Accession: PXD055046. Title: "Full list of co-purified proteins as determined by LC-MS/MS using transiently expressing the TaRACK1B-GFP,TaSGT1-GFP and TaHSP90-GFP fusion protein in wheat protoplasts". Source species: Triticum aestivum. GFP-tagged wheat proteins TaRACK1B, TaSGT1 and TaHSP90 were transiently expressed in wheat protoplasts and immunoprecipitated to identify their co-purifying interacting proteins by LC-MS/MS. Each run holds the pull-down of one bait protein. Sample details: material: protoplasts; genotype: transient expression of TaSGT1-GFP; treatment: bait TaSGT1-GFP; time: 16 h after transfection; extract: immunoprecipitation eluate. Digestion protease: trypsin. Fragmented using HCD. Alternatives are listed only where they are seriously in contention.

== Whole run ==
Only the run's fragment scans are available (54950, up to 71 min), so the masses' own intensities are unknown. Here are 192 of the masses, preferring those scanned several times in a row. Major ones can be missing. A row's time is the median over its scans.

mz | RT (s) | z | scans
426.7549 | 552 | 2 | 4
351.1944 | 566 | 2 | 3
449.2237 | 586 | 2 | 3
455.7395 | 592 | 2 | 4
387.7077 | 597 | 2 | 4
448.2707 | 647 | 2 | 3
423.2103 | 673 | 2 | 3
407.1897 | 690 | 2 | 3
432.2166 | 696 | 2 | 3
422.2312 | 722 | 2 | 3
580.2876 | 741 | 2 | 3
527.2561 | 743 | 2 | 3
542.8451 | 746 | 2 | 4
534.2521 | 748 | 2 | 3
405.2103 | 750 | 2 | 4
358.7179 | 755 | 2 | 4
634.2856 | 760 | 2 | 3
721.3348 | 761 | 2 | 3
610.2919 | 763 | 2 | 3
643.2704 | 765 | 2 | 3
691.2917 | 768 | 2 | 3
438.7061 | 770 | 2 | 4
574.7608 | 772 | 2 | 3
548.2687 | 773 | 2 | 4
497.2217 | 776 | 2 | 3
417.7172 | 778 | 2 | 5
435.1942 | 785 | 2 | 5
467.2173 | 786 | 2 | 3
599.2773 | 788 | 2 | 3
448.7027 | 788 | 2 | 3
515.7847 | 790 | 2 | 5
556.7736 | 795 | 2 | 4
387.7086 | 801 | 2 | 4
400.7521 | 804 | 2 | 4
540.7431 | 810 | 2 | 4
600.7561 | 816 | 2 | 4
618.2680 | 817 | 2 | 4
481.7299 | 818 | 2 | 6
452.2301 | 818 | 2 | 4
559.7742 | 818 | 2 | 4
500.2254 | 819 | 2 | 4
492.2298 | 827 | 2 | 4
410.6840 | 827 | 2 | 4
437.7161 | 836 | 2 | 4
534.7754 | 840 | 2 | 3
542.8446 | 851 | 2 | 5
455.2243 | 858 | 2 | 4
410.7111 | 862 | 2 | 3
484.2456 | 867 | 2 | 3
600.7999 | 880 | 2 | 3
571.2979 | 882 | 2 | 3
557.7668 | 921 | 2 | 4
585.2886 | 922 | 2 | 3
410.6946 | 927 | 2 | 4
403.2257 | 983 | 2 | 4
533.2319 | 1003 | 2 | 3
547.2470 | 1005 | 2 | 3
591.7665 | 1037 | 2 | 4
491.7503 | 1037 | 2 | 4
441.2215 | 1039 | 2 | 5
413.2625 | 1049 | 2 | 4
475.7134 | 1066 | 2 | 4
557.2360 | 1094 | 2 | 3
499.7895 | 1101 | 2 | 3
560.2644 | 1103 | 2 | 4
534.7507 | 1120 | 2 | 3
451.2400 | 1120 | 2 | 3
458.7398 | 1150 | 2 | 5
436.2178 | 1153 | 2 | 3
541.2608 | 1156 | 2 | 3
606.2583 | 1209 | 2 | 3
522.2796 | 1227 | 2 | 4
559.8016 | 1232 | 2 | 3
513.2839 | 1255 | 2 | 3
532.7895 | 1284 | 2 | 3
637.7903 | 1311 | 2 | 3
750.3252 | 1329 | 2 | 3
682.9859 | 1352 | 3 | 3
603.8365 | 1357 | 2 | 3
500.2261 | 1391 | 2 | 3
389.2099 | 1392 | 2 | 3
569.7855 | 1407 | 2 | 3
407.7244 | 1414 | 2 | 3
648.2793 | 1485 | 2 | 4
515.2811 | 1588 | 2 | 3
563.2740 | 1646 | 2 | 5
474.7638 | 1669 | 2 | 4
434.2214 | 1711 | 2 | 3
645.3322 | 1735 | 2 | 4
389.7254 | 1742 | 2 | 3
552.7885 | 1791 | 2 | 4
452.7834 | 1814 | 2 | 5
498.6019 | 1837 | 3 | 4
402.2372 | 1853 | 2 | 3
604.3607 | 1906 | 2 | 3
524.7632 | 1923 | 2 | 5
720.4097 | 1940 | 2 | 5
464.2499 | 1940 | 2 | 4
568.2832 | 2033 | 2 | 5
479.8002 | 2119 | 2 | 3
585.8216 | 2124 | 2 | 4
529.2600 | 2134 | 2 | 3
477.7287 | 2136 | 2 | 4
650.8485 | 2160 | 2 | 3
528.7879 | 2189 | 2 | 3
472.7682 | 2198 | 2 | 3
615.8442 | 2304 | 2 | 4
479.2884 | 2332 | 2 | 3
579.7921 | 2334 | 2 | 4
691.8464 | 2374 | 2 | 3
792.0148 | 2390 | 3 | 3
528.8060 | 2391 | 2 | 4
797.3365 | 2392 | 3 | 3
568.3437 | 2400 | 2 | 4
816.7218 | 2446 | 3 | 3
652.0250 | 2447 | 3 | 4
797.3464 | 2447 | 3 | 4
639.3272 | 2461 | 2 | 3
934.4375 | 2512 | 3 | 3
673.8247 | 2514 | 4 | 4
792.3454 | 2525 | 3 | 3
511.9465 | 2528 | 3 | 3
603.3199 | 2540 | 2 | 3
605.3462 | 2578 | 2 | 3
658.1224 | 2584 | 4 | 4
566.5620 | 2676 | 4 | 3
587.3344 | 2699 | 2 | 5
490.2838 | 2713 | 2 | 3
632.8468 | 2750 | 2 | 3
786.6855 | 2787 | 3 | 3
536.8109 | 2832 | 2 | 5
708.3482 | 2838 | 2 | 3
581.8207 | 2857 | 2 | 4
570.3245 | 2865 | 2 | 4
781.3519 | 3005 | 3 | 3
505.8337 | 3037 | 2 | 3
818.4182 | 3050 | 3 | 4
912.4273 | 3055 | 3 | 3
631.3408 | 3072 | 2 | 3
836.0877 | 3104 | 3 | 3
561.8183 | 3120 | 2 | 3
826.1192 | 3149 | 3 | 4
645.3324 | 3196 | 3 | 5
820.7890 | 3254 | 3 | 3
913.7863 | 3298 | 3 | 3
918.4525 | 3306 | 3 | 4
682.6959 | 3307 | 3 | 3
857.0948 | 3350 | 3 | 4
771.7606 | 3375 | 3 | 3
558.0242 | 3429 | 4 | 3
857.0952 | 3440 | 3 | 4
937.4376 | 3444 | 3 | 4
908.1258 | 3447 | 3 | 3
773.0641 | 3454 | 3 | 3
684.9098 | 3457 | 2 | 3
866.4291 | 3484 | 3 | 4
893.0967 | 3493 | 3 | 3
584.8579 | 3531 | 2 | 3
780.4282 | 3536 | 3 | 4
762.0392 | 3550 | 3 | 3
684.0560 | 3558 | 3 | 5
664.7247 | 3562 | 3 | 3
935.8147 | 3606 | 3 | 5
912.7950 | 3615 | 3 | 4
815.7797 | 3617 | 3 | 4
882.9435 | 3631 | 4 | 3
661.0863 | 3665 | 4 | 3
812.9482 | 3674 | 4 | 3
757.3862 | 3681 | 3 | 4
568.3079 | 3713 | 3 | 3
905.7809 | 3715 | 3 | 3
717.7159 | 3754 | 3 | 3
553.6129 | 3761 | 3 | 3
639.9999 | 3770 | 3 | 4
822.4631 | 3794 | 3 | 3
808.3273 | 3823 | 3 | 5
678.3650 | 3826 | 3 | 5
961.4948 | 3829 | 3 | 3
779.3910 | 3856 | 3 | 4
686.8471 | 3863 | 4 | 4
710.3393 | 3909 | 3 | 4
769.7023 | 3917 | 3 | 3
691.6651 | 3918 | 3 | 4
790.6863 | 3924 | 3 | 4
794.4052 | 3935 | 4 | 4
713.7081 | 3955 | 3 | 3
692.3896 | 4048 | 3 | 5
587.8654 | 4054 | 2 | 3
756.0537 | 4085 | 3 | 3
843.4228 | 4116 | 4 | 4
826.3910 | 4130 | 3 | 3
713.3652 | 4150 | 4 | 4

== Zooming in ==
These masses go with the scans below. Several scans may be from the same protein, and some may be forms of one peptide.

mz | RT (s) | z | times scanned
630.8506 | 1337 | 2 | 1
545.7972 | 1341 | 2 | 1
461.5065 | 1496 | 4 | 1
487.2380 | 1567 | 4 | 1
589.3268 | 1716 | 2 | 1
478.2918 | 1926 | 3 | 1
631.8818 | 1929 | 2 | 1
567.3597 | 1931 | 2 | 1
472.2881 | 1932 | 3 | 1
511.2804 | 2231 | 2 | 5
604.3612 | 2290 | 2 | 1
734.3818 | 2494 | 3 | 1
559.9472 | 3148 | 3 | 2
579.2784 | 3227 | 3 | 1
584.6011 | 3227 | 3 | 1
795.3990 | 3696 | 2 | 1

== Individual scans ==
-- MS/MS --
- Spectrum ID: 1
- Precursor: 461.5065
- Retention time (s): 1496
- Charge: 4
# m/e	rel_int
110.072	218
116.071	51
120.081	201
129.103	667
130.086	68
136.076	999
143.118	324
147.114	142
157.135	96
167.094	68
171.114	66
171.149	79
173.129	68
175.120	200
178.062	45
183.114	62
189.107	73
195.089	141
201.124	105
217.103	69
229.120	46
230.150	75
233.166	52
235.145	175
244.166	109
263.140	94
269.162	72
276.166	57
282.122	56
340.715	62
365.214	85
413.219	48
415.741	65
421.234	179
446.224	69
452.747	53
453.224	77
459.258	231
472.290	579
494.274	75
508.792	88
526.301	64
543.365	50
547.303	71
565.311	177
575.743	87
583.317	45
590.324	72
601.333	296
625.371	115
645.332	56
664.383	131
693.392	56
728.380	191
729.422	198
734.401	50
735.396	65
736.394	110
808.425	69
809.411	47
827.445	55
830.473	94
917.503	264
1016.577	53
Peak identities: y1 at 175.120 | y2 at 276.166 | y4 at 472.290 | y5 at 601.333 | y6 at 729.422 | y6^2 at 365.214 | y7 at 830.473 | y7^2 at 415.741 | y8 at 917.503 | y8^2 at 459.258 | y9 at 1016.577 | y9^2 at 508.792 | y10^2 at 590.324 | b2 at 171.114 | b6 at 565.311 | b7 at 664.383 | b8 at 827.445 | y5-H2O at 583.317 | b6-H2O at 547.303 | a2 at 143.118 | int GH-CO at 167.094 | int SL-CO at 173.129 | int SL-H2O at 183.114 | int GH at 195.089 | int SL at 201.124 | int TK at 230.150 | int VY-CO at 235.145 | int VY at 263.140 | int GHS at 282.122 | int STKE at 446.224 | immonium H at 110.072 | immonium Y at 136.076
Top hit: AVGHSLVYVSTKEPVTR (99%)
From: Dipeptidylpeptidase IV N-terminal domain-containing protein (CFC21_055728, A0A9R1KAC4)

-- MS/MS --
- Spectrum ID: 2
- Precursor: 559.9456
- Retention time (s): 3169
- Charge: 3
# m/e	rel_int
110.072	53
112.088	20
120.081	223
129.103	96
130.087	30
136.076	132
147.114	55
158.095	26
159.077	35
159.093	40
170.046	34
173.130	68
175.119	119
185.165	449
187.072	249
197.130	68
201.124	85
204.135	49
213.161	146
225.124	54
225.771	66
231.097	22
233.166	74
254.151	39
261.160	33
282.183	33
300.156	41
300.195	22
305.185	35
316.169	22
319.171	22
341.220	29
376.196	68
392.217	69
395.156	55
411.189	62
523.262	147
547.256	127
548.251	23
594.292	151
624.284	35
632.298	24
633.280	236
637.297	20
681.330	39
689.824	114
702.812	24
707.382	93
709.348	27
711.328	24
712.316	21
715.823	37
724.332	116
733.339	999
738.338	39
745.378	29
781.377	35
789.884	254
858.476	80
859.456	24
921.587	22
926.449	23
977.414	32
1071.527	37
Peak identities: y1 at 175.119 | y3 at 319.171 | y4 at 376.196 | y5 at 523.262 | y7 at 681.330 | y11 at 1071.527 | y13^2 at 633.280 | y14^2 at 689.824 | y15^2 at 733.339 | y16^2 at 789.884 | b2 at 213.161 | b3 at 300.195 | b9 at 926.449 | y1-NH3 at 158.095 | y13-H2O^2 at 624.284 | y15-H2O^2 at 724.332 | y16-NH3^2 at 781.377 | b3-H2O at 282.183 | a2 at 185.165 | int GT at 159.077 | int LS-CO at 173.130 | int LS at 201.124 | int SLGD[+21.9819] at 395.156 | immonium R-NH3 at 112.088 | immonium F at 120.081 | immonium Y at 136.076
Top hit: VLSLGDVYGAGTFGGSR with a sodium ion in place of a proton (+21.982 Da); the site is not settled (90%)
From: Dipeptidylpeptidase IV N-terminal domain-containing protein (CFC21_055728, A0A9R1KAC4)

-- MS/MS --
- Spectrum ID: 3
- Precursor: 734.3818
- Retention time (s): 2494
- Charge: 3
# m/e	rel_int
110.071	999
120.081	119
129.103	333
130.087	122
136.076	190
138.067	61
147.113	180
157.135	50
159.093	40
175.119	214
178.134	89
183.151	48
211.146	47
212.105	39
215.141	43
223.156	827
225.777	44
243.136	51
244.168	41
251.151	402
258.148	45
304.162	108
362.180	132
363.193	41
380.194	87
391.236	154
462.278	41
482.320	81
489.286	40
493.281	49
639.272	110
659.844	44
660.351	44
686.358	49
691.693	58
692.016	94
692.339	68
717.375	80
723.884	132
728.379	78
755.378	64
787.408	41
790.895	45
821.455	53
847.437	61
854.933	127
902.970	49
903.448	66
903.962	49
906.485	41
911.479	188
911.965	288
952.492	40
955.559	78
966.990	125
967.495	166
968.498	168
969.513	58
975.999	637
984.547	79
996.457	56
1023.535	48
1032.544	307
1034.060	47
Peak identities: y1 at 147.113 | y8 at 955.559 | y13^2 at 723.884 | y15^2 at 854.933 | y16^2 at 911.479 | y17^2 at 975.999 | y18^2 at 1032.544 | b2 at 251.151 | b3 at 380.194 | b4 at 493.281 | b6 at 755.378 | y1-H2O at 129.103 | y1-NH3 at 130.087 | y2-NH3 at 258.148 | y7-H2O^2 at 391.236 | y16-NH3^2 at 902.970 | y17-H2O^2 at 966.990 | y17-NH3^2 at 967.495 | y18-H2O^2 at 1023.535 | b3-H2O at 362.180 | b14-H2O^2 at 790.895 | b16-NH3^2 at 911.965 | a2 at 223.156 | p-H2O^3 at 728.379 | int IE-CO at 215.141 | int IE at 243.136 | immonium H at 110.071 | immonium F at 120.081
Top hit: HIEIFDVASPDRPVQISQK plus a sodium ion in place of a proton (+21.982 Da), site not determined (40%)
From: a variant or close relative of Dipeptidylpeptidase IV N-terminal domain-containing protein (CFC21_055728, A0A9R1KAC4), if the peptide is right

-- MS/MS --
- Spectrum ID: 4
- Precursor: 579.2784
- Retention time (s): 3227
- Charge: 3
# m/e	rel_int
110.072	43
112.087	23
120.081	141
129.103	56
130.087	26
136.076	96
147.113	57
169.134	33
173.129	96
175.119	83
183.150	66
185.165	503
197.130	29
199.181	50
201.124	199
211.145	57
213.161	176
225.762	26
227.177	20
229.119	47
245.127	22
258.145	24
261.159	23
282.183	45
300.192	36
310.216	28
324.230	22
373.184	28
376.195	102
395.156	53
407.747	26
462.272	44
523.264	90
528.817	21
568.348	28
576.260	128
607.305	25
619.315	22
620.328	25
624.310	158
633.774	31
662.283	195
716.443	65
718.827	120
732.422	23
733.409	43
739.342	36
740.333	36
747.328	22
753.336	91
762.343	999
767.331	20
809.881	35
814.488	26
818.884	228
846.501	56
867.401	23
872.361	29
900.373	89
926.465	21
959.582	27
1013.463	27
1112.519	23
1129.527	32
Peak identities: y1 at 175.119 | y4 at 376.195 | y5 at 523.264 | y6 at 624.310 | y7 at 739.342 | y9 at 867.401 | y11 at 1129.527 | y12^2 at 633.774 | y13^2 at 662.283 | y14^2 at 718.827 | y15^2 at 762.343 | y16^2 at 818.884 | b2 at 213.161 | b3 at 300.192 | b6 at 607.305 | b9 at 926.465 | b11 at 1112.519 | y2-NH3 at 245.127 | y15-H2O^2 at 753.336 | y16-H2O^2 at 809.881 | b3-H2O at 282.183 | a2 at 185.165 | int LS-CO at 173.129 | int LS at 201.124 | int SLG at 258.145 | int SLGD[+21.9819] at 395.156 | immonium R-NH3 at 112.087 | immonium F at 120.081 | immonium Y at 136.076
Top hit: VLSLGDVYGADTFGGSR and a sodium ion in place of a proton (+21.982 Da), position not fixed by the fragments (90%)
From: a variant or close relative of Dipeptidylpeptidase IV N-terminal domain-containing protein (CFC21_055728, A0A9R1KAC4)

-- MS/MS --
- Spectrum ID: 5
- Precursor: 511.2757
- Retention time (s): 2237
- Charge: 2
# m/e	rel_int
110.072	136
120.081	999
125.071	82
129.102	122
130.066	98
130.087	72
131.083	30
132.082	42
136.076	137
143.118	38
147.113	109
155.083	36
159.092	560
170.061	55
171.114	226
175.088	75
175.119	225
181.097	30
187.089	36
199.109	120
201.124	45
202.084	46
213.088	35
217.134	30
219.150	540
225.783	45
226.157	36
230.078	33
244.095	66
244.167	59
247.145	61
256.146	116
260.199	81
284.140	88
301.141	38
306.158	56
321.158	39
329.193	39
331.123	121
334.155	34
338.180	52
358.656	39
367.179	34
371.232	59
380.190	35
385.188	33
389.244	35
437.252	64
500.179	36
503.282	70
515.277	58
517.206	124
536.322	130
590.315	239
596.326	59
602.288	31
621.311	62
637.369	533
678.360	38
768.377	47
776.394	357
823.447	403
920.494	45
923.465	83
Peak identities: y1 at 175.119 | y2 at 338.180 | y3 at 437.252 | y4 at 536.322 | y5 at 637.369 | y6 at 823.447 | y7 at 920.494 | b2 at 199.109 | b3 at 385.188 | y2-NH3 at 321.158 | b2-H2O at 181.097 | b3-H2O at 367.179 | a2 at 171.114 | immonium Y at 136.076 | immonium W at 159.092
Top hit: TPWTVVYR (99%)
From: Dipeptidylpeptidase IV N-terminal domain-containing protein (CFC21_055728, A0A9R1KAC4)

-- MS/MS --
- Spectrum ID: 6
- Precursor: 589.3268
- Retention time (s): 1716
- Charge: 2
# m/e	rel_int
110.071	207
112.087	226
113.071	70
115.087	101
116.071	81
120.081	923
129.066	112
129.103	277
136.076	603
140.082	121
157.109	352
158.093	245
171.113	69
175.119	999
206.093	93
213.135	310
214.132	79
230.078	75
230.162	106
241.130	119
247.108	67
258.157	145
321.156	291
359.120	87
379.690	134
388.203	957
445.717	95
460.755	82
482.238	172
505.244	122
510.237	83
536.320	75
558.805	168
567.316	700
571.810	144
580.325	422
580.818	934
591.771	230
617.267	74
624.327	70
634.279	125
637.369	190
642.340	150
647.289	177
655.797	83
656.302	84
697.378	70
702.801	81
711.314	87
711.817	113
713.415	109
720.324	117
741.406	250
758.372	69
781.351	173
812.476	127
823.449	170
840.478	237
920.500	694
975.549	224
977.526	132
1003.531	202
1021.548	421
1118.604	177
Relative to scan 5, this peptide measures about 156.10 Da heavier. The peaks in common include that scan's y1, y4, y5, y6 and y7.
Peak identities: y1 at 175.119 | y4 at 536.320 | y5 at 637.369 | y6 at 823.449 | y7 at 920.500 | y7^2 at 460.755 | y8 at 1021.548 | b2 at 258.157 | b5 at 642.340 | b6 at 741.406 | b7 at 840.478 | b8 at 1003.531 | y1-H2O at 157.109 | y1-NH3 at 158.093 | y2-NH3 at 321.156 | b2-NH3 at 241.130 | b5-H2O at 624.327 | a2 at 230.162 | a6 at 713.415 | a7 at 812.476 | a8 at 975.549 | p-H2O^2 at 580.325 | p-NH3^2 at 580.818 | immonium R-NH3 at 112.087 | immonium Y at 136.076
Top hit: RTPWTVVYR (99%)
From: Dipeptidylpeptidase IV N-terminal domain-containing protein (CFC21_055728, A0A9R1KAC4)

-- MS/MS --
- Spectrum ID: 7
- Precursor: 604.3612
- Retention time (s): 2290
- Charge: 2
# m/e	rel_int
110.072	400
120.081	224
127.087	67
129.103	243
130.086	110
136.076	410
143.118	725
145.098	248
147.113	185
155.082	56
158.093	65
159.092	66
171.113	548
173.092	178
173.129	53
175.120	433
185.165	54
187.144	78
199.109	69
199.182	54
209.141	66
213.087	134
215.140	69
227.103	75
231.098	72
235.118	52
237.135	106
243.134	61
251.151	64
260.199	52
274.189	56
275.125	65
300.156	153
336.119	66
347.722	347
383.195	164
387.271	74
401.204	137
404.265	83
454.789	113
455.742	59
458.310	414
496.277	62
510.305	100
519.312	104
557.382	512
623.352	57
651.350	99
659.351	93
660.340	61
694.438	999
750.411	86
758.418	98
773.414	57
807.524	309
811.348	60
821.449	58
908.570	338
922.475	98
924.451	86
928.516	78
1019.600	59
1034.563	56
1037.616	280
Peak identities: y1 at 175.120 | y2 at 274.189 | y3 at 387.271 | y4 at 458.310 | y5 at 557.382 | y6 at 694.438 | y6^2 at 347.722 | y7 at 807.524 | y7^2 at 404.265 | y8 at 908.570 | y8^2 at 454.789 | y9 at 1037.616 | y9^2 at 519.312 | b2 at 171.113 | b3 at 300.156 | b4 at 401.204 | b6 at 651.350 | b7 at 750.411 | b8 at 821.449 | y1-NH3 at 158.093 | y9-H2O at 1019.600 | y9-H2O^2 at 510.305 | b4-H2O at 383.195 | b5-H2O at 496.277 | a2 at 143.118 | a6 at 623.352 | int TL-CO at 187.144 | int HV-CO at 209.141 | int ET-H2O at 213.087 | int TL at 215.140 | int ET at 231.098 | int HV at 237.135 | int LE at 243.134 | int LH at 251.151 | immonium H at 110.072
Top hit: GLETLHVALVR (99%)
From: Dipeptidylpeptidase IV N-terminal domain-containing protein (CFC21_055728, A0A9R1KAC4)

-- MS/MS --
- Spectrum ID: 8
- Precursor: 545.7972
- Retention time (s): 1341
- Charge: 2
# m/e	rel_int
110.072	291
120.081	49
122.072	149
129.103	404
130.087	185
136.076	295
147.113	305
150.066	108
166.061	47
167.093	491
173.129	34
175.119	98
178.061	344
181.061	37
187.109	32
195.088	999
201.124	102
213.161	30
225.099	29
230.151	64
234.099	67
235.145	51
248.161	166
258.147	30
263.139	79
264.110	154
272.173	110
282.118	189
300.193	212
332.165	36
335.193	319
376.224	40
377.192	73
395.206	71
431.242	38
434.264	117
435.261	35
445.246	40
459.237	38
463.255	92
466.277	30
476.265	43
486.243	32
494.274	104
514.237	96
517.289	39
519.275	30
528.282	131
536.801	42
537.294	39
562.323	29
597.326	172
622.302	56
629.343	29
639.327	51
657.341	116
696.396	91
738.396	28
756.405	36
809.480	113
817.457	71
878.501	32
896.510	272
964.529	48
Peak identities: y1 at 147.113 | y2 at 248.161 | y3 at 335.193 | y4 at 434.264 | y5 at 597.326 | y6 at 696.396 | y7 at 809.480 | y8 at 896.510 | y9^2 at 517.289 | b2 at 195.088 | b3 at 282.118 | b4 at 395.206 | b5 at 494.274 | b6 at 657.341 | b7 at 756.405 | y1-H2O at 129.103 | y1-NH3 at 130.087 | y2-H2O at 230.151 | y8-H2O at 878.501 | b3-H2O at 264.110 | b4-H2O at 377.192 | b5-H2O at 476.265 | b6-H2O at 639.327 | b7-H2O at 738.396 | a2 at 167.093 | a5 at 466.277 | a6 at 629.343 | int SL-CO at 173.129 | int VS at 187.109 | int SL at 201.124 | int LV at 213.161 | int HS at 225.099 | int VY-CO at 235.145 | int VY at 263.139 | int SLV at 300.193 | int LVY at 376.224 | int SLVY at 463.255 | immonium H at 110.072 | immonium Y at 136.076
Top hit: GHSLVYVSTK (99%)
From: Dipeptidylpeptidase IV N-terminal domain-containing protein (CFC21_055728, A0A9R1KAC4)

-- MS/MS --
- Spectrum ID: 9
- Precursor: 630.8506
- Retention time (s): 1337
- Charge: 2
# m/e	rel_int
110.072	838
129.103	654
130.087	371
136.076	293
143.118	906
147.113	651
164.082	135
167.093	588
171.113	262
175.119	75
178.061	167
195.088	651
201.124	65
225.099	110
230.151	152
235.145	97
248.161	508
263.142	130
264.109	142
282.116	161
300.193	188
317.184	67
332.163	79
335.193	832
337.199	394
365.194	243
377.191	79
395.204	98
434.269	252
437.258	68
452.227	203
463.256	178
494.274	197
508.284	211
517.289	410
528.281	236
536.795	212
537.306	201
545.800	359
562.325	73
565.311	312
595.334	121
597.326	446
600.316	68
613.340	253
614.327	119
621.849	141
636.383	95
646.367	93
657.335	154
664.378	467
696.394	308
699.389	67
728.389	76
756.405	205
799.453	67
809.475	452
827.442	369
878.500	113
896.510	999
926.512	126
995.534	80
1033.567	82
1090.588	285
Relative to scan 8, the neutral mass is about 170.11 Da heavier. Recurring here: scan 8's y1, y2, y3, y5, y6, y7, y8 and y9^2. Moved by the same mass: scan 8's b2 to 365.194 (b4 here), b3 to 452.227 (b5 here), b4 to 565.311 (b6 here), b5 to 664.378 (b7 here), b6 to 827.442 (b8 here).
Peak identities: y1 at 147.113 | y2 at 248.161 | y3 at 335.193 | y5 at 597.326 | y6 at 696.394 | y7 at 809.475 | y8 at 896.510 | y9 at 1033.567 | y9^2 at 517.289 | y10 at 1090.588 | y10^2 at 545.800 | y11^2 at 595.334 | b2 at 171.113 | b4 at 365.194 | b5 at 452.227 | b6 at 565.311 | b7 at 664.378 | b8 at 827.442 | b9 at 926.512 | y1-H2O at 129.103 | y1-NH3 at 130.087 | y2-H2O at 230.151 | y3-H2O at 317.184 | y8-H2O at 878.500 | y9-H2O^2 at 508.284 | y10-H2O^2 at 536.795 | b7-H2O at 646.367 | b10-H2O at 995.534 | a2 at 143.118 | a4 at 337.199 | a7 at 636.383 | a8 at 799.453 | p-H2O^2 at 621.849 | int GH-CO at 167.093 | int GH at 195.088 | int SL at 201.124 | int HS at 225.099 | int VY-CO at 235.145 | int VY at 263.142 | int SLV at 300.193 | int GHSL at 395.204 | int SLVY at 463.256 | immonium H at 110.072 | immonium Y at 136.076
Top hit: AVGHSLVYVSTK (99%)
From: Dipeptidylpeptidase IV N-terminal domain-containing protein (CFC21_055728, A0A9R1KAC4)

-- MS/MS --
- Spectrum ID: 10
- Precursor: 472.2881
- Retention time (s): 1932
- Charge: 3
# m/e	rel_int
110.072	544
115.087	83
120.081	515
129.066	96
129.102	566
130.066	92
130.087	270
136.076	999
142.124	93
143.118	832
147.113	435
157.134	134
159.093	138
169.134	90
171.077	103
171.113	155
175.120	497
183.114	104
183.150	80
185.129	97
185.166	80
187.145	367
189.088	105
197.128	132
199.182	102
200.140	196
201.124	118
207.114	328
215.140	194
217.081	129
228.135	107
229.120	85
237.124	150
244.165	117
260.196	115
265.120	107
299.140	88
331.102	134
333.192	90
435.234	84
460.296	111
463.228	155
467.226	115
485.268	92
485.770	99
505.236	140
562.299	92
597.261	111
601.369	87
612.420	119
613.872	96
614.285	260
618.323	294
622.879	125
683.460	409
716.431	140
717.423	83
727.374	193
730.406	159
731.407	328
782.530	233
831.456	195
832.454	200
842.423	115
Peak identities: y1 at 147.113 | y2 at 244.165 | y5 at 612.420 | y6 at 683.460 | y7 at 782.530 | y8^2 at 460.296 | y11^2 at 622.879 | b2 at 171.113 | y1-H2O at 129.102 | y1-NH3 at 130.087 | y11-H2O^2 at 613.872 | a2 at 143.118 | int ET[-18.0106]LH at 463.228 | immonium H at 110.072
Top hit: GLET[-18.0106]LHVALVRPK (55%); else GLE[-18.0106]TLHVALVRPK (35%)
The doubt is over which residue is modified.
From: Dipeptidylpeptidase IV N-terminal domain-containing protein (CFC21_055728, A0A9R1KAC4)

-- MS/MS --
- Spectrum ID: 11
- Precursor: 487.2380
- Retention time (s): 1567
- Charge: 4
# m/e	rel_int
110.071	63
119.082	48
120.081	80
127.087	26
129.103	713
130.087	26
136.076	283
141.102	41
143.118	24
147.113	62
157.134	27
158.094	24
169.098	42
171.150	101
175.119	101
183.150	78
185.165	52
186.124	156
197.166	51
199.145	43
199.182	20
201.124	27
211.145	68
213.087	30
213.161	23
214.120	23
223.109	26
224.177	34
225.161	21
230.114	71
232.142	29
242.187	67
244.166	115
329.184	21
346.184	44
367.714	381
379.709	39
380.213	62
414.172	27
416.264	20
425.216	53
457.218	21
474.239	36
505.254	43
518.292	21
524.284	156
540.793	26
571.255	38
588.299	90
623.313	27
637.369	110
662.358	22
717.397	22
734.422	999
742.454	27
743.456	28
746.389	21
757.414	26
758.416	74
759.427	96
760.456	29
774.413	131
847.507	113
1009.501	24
Peak identities: y1 at 175.119 | y2 at 232.142 | y3 at 346.184 | y4 at 474.239 | b5 at 623.313 | b9 at 1009.501 | b9^2 at 505.254 | y1-NH3 at 158.094 | y4-NH3 at 457.218 | y5-NH3 at 571.255 | immonium H at 110.071 | immonium Y at 136.076
Top hit: KDELHLTDGVSYNQNGR (90%)
From: a variant or close relative of Dipeptidylpeptidase IV N-terminal domain-containing protein (CFC21_055728, A0A9R1KAC4)

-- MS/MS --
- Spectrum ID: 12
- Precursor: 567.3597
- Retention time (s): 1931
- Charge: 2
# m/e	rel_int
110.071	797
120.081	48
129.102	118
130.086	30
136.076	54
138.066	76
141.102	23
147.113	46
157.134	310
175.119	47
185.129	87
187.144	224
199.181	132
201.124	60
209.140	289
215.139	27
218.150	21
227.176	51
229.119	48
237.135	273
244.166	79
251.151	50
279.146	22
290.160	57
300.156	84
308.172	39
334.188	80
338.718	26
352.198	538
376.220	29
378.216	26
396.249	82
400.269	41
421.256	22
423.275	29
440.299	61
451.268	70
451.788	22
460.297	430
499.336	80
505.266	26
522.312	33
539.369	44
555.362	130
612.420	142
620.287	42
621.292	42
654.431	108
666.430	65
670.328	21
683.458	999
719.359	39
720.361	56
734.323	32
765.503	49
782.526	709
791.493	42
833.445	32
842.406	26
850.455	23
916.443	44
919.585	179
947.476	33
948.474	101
Peak identities: y1 at 147.113 | y2 at 244.166 | y3 at 400.269 | y4 at 499.336 | y5 at 612.420 | y6 at 683.458 | y7 at 782.526 | y8 at 919.585 | y8^2 at 460.297 | b2 at 215.139 | b3 at 352.198 | b4 at 451.268 | y1-H2O at 129.102 | y1-NH3 at 130.086 | y6-NH3 at 666.430 | y7-NH3 at 765.503 | y8-NH3^2 at 451.788 | b3-H2O at 334.188 | a2 at 187.144 | a4 at 423.275 | int AL-CO at 157.134 | int AL at 185.129 | int HV-CO at 209.140 | int HV at 237.135 | int LH at 251.151 | int HVA at 308.172 | int LHVA at 421.256 | int ALVR at 440.299 | immonium H at 110.071
Top hit: TLHVALVRPK (99%)
From: Dipeptidylpeptidase IV N-terminal domain-containing protein (CFC21_055728, A0A9R1KAC4)

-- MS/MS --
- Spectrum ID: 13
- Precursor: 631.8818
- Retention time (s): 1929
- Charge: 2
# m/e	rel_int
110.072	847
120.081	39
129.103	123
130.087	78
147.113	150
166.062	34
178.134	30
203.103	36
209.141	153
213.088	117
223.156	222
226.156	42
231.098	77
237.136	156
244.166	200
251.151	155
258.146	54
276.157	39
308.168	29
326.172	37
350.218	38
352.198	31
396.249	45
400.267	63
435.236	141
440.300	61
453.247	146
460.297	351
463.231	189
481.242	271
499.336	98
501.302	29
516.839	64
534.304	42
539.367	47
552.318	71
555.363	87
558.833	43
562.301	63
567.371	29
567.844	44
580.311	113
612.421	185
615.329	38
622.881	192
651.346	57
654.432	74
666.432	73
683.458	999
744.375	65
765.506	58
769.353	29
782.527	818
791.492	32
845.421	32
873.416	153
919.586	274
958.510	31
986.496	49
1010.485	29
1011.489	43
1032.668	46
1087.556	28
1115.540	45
Against scan 12, this peptide measures about 129.04 Da heavier. Recurring here: scan 12's y2, y3, y4, y5, y6, y7, y8 and y8^2. Moved by the same mass: scan 12's b3 to 481.242 (b4 here), b4 to 580.311 (b5 here).
Peak identities: y1 at 147.113 | y2 at 244.166 | y3 at 400.267 | y4 at 499.336 | y5 at 612.421 | y6 at 683.458 | y7 at 782.527 | y8 at 919.586 | y8^2 at 460.297 | y9 at 1032.668 | y9^2 at 516.839 | b2 at 231.098 | b4 at 481.242 | b5 at 580.311 | b6 at 651.346 | b10^2 at 558.833 | y1-H2O at 129.103 | y1-NH3 at 130.087 | y2-H2O at 226.156 | y6-NH3 at 666.432 | y7-NH3 at 765.506 | b2-H2O at 213.088 | b4-H2O at 463.231 | b5-H2O at 562.301 | b9-H2O^2 at 501.302 | a2 at 203.103 | a4 at 453.247 | a5 at 552.318 | p-H2O^2 at 622.881 | int HV-CO at 209.141 | int LH-CO at 223.156 | int HV at 237.136 | int LH at 251.151 | int LHV at 350.218 | int TLH at 352.198 | int ALVR at 440.300 | immonium H at 110.072
Top hit: ETLHVALVRPK (99%)
From: Dipeptidylpeptidase IV N-terminal domain-containing protein (CFC21_055728, A0A9R1KAC4)

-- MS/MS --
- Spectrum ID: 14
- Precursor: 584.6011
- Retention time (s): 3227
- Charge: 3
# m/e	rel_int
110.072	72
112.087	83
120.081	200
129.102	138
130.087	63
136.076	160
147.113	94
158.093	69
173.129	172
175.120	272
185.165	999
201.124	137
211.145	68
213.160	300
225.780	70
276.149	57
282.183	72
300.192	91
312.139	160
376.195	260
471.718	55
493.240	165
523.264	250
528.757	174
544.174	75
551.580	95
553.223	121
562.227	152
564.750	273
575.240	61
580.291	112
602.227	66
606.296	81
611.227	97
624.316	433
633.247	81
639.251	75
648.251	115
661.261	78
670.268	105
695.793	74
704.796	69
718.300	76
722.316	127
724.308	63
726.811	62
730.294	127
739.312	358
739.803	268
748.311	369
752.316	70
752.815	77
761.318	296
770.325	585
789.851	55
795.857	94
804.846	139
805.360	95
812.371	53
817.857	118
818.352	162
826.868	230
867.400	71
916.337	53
Relative to scan 4, the neutral mass is about 15.97 Da heavier. Shared peaks include that scan's b2, b3, y1, y4, y5, y6 and y9. Shifted by that mass, divided by the ion's charge: that scan's y13^2 to 670.268, y14^2 to 726.811, y15^2 to 770.325, y16^2 to 826.868.
Peak identities: y1 at 175.120 | y4 at 376.195 | y5 at 523.264 | y6 at 624.316 | y9 at 867.400 | y13^2 at 670.268 | y14^2 at 726.811 | y15^2 at 770.325 | y16^2 at 826.868 | y16^3 at 551.580 | b2 at 213.160 | b3 at 300.192 | y1-NH3 at 158.093 | y6-H2O at 606.296 | y7-NH3 at 722.316 | y12-NH3^2 at 633.247 | y13-H2O^2 at 661.261 | y14-NH3^2 at 718.300 | y15-H2O^2 at 761.318 | y16-H2O^2 at 817.857 | y16-NH3^2 at 818.352 | b3-H2O at 282.183 | a2 at 185.165 | int LS-CO at 173.129 | int LS at 201.124 | immonium R-NH3 at 112.087 | immonium F at 120.081 | immonium Y at 136.076
Top hit: VLSLGDVYGADTFGGSR with a calcium ion in place of two protons (+37.947 Da); the site is not settled (90%)
From: a variant or close relative of Dipeptidylpeptidase IV N-terminal domain-containing protein (CFC21_055728, A0A9R1KAC4)

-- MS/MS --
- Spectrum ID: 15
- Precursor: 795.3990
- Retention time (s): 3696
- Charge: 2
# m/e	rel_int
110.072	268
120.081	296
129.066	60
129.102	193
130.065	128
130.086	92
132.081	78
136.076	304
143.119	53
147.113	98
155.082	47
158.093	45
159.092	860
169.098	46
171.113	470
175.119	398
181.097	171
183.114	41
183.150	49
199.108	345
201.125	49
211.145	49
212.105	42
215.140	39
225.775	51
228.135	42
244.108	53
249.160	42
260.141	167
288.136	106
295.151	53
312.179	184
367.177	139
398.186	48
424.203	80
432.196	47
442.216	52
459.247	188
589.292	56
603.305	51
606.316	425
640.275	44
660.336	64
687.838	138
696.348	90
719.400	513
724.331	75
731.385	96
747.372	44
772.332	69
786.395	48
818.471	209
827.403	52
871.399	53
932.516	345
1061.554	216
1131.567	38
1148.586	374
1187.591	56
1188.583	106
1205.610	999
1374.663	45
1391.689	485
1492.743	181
Peak identities: y1 at 175.119 | y2 at 312.179 | y3 at 459.247 | y4 at 606.316 | y5 at 719.400 | y6 at 818.471 | y7 at 932.516 | y8 at 1061.554 | y9 at 1148.586 | y10 at 1205.610 | y10^2 at 603.305 | y11 at 1391.689 | y11^2 at 696.348 | y12 at 1492.743 | b2 at 199.108 | b7 at 772.332 | b8 at 871.399 | y1-NH3 at 158.093 | y2-NH3 at 295.151 | y4-NH3 at 589.292 | y10-H2O at 1187.591 | y10-NH3 at 1188.583 | y11-NH3 at 1374.663 | y11-NH3^2 at 687.838 | b2-H2O at 181.097 | b3-H2O at 367.177 | b4-H2O at 424.203 | b6-H2O at 640.275 | a2 at 171.113 | p-H2O^2 at 786.395 | int WG at 244.108 | int TW-CO at 260.141 | int TW at 288.136 | immonium H at 110.072 | immonium F at 120.081 | immonium W at 159.092
Top hit: PTWGSENVIFFHR (99%)
From: a variant or close relative of Dipeptidylpeptidase IV N-terminal domain-containing protein (CFC21_055728, A0A9R1KAC4)

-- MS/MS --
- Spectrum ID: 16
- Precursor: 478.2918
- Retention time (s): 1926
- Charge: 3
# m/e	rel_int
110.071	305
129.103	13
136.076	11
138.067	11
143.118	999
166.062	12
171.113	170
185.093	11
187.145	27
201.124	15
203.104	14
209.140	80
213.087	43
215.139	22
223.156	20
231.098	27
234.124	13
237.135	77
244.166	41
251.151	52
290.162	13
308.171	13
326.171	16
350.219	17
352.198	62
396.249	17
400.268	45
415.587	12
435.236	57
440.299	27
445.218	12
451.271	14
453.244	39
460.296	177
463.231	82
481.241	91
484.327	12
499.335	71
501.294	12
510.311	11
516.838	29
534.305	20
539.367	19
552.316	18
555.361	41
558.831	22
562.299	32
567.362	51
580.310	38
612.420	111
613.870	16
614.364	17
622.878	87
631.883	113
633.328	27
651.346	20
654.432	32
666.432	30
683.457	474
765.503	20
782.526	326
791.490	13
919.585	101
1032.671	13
Against scan 13, this peptide measures about 170.10 Da heavier. Recurring here: scan 13's y4, y5, y6, y7, y8, y8^2, y9 and y9^2. Shifted by that mass: scan 13's b4 to 651.346 (b6 here).
Peak identities: y2 at 244.166 | y3 at 400.268 | y4 at 499.335 | y5 at 612.420 | y6 at 683.457 | y7 at 782.526 | y8 at 919.585 | y8^2 at 460.296 | y9 at 1032.671 | y9^2 at 516.838 | y10^2 at 567.362 | y11^2 at 631.883 | b2 at 171.113 | b6 at 651.346 | y1-H2O at 129.103 | y6-NH3 at 666.432 | y7-NH3 at 765.503 | y11-H2O^2 at 622.878 | a2 at 143.118 | int TL-CO at 187.145 | int ET-CO at 203.104 | int HV-CO at 209.140 | int ET-H2O at 213.087 | int TL at 215.139 | int LH-CO at 223.156 | int ET at 231.098 | int HV at 237.135 | int LH at 251.151 | int HVA at 308.171 | int LHV at 350.219 | int TLH at 352.198 | int ALVR at 440.299 | int ETLH at 481.241 | immonium H at 110.071
Top hit: GLETLHVALVRPK (99%)
From: Dipeptidylpeptidase IV N-terminal domain-containing protein (CFC21_055728, A0A9R1KAC4)

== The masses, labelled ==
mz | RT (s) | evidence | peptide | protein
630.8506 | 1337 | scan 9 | AVGHSLVYVSTK | Dipeptidylpeptidase IV N-terminal domain-containing protein (A0A9R1KAC4)
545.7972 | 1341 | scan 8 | GHSLVYVSTK | Dipeptidylpeptidase IV N-terminal domain-containing protein (A0A9R1KAC4)
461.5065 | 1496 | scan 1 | AVGHSLVYVSTKEPVTR | Dipeptidylpeptidase IV N-terminal domain-containing protein (A0A9R1KAC4)
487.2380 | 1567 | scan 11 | KDELHLTDGVSYNQNGR | a variant or close relative of Dipeptidylpeptidase IV N-terminal domain-containing protein (A0A9R1KAC4)
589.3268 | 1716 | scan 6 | RTPWTVVYR | Dipeptidylpeptidase IV N-terminal domain-containing protein (A0A9R1KAC4)
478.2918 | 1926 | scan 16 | GLETLHVALVRPK | Dipeptidylpeptidase IV N-terminal domain-containing protein (A0A9R1KAC4)
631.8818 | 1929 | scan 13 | ETLHVALVRPK | Dipeptidylpeptidase IV N-terminal domain-containing protein (A0A9R1KAC4)
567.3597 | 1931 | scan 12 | TLHVALVRPK | Dipeptidylpeptidase IV N-terminal domain-containing protein (A0A9R1KAC4)
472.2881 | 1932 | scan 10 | GLET[-18.0106]LHVALVRPK (site uncertain) | Dipeptidylpeptidase IV N-terminal domain-containing protein (A0A9R1KAC4)
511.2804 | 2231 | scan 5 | TPWTVVYR | Dipeptidylpeptidase IV N-terminal domain-containing protein (A0A9R1KAC4)
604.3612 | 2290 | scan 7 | GLETLHVALVR | Dipeptidylpeptidase IV N-terminal domain-containing protein (A0A9R1KAC4)
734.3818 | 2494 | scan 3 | HIEIFDVASPDRPVQISQK with a sodium ion in place of a proton (+21.982 Da); the site is not settled (only a guess) | a variant or close relative of Dipeptidylpeptidase IV N-terminal domain-containing protein (A0A9R1KAC4), if the peptide is right
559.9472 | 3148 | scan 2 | VLSLGDVYGAGTFGGSR, carrying a sodium ion in place of a proton (+21.982 Da) at an undetermined site | Dipeptidylpeptidase IV N-terminal domain-containing protein (A0A9R1KAC4)
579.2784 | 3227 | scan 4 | VLSLGDVYGADTFGGSR with a sodium ion in place of a proton (+21.982 Da); the site is not settled | a variant or close relative of Dipeptidylpeptidase IV N-terminal domain-containing protein (A0A9R1KAC4)
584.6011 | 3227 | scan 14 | VLSLGDVYGADTFGGSR with a calcium ion in place of two protons (+37.947 Da); the site is not settled | a variant or close relative of Dipeptidylpeptidase IV N-terminal domain-containing protein (A0A9R1KAC4)
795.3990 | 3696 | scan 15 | PTWGSENVIFFHR | a variant or close relative of Dipeptidylpeptidase IV N-terminal domain-containing protein (A0A9R1KAC4)

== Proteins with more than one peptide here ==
- Scans 1, 2, 4, 5, 6, 7, 8, 9, 10, 11, 12, 13, 14, 15 and 16: 13 peptides of Dipeptidylpeptidase IV N-terminal domain-containing protein (CFC21_055728, A0A9R1KAC4) or of its close relatives. Scan 3 may belong here too.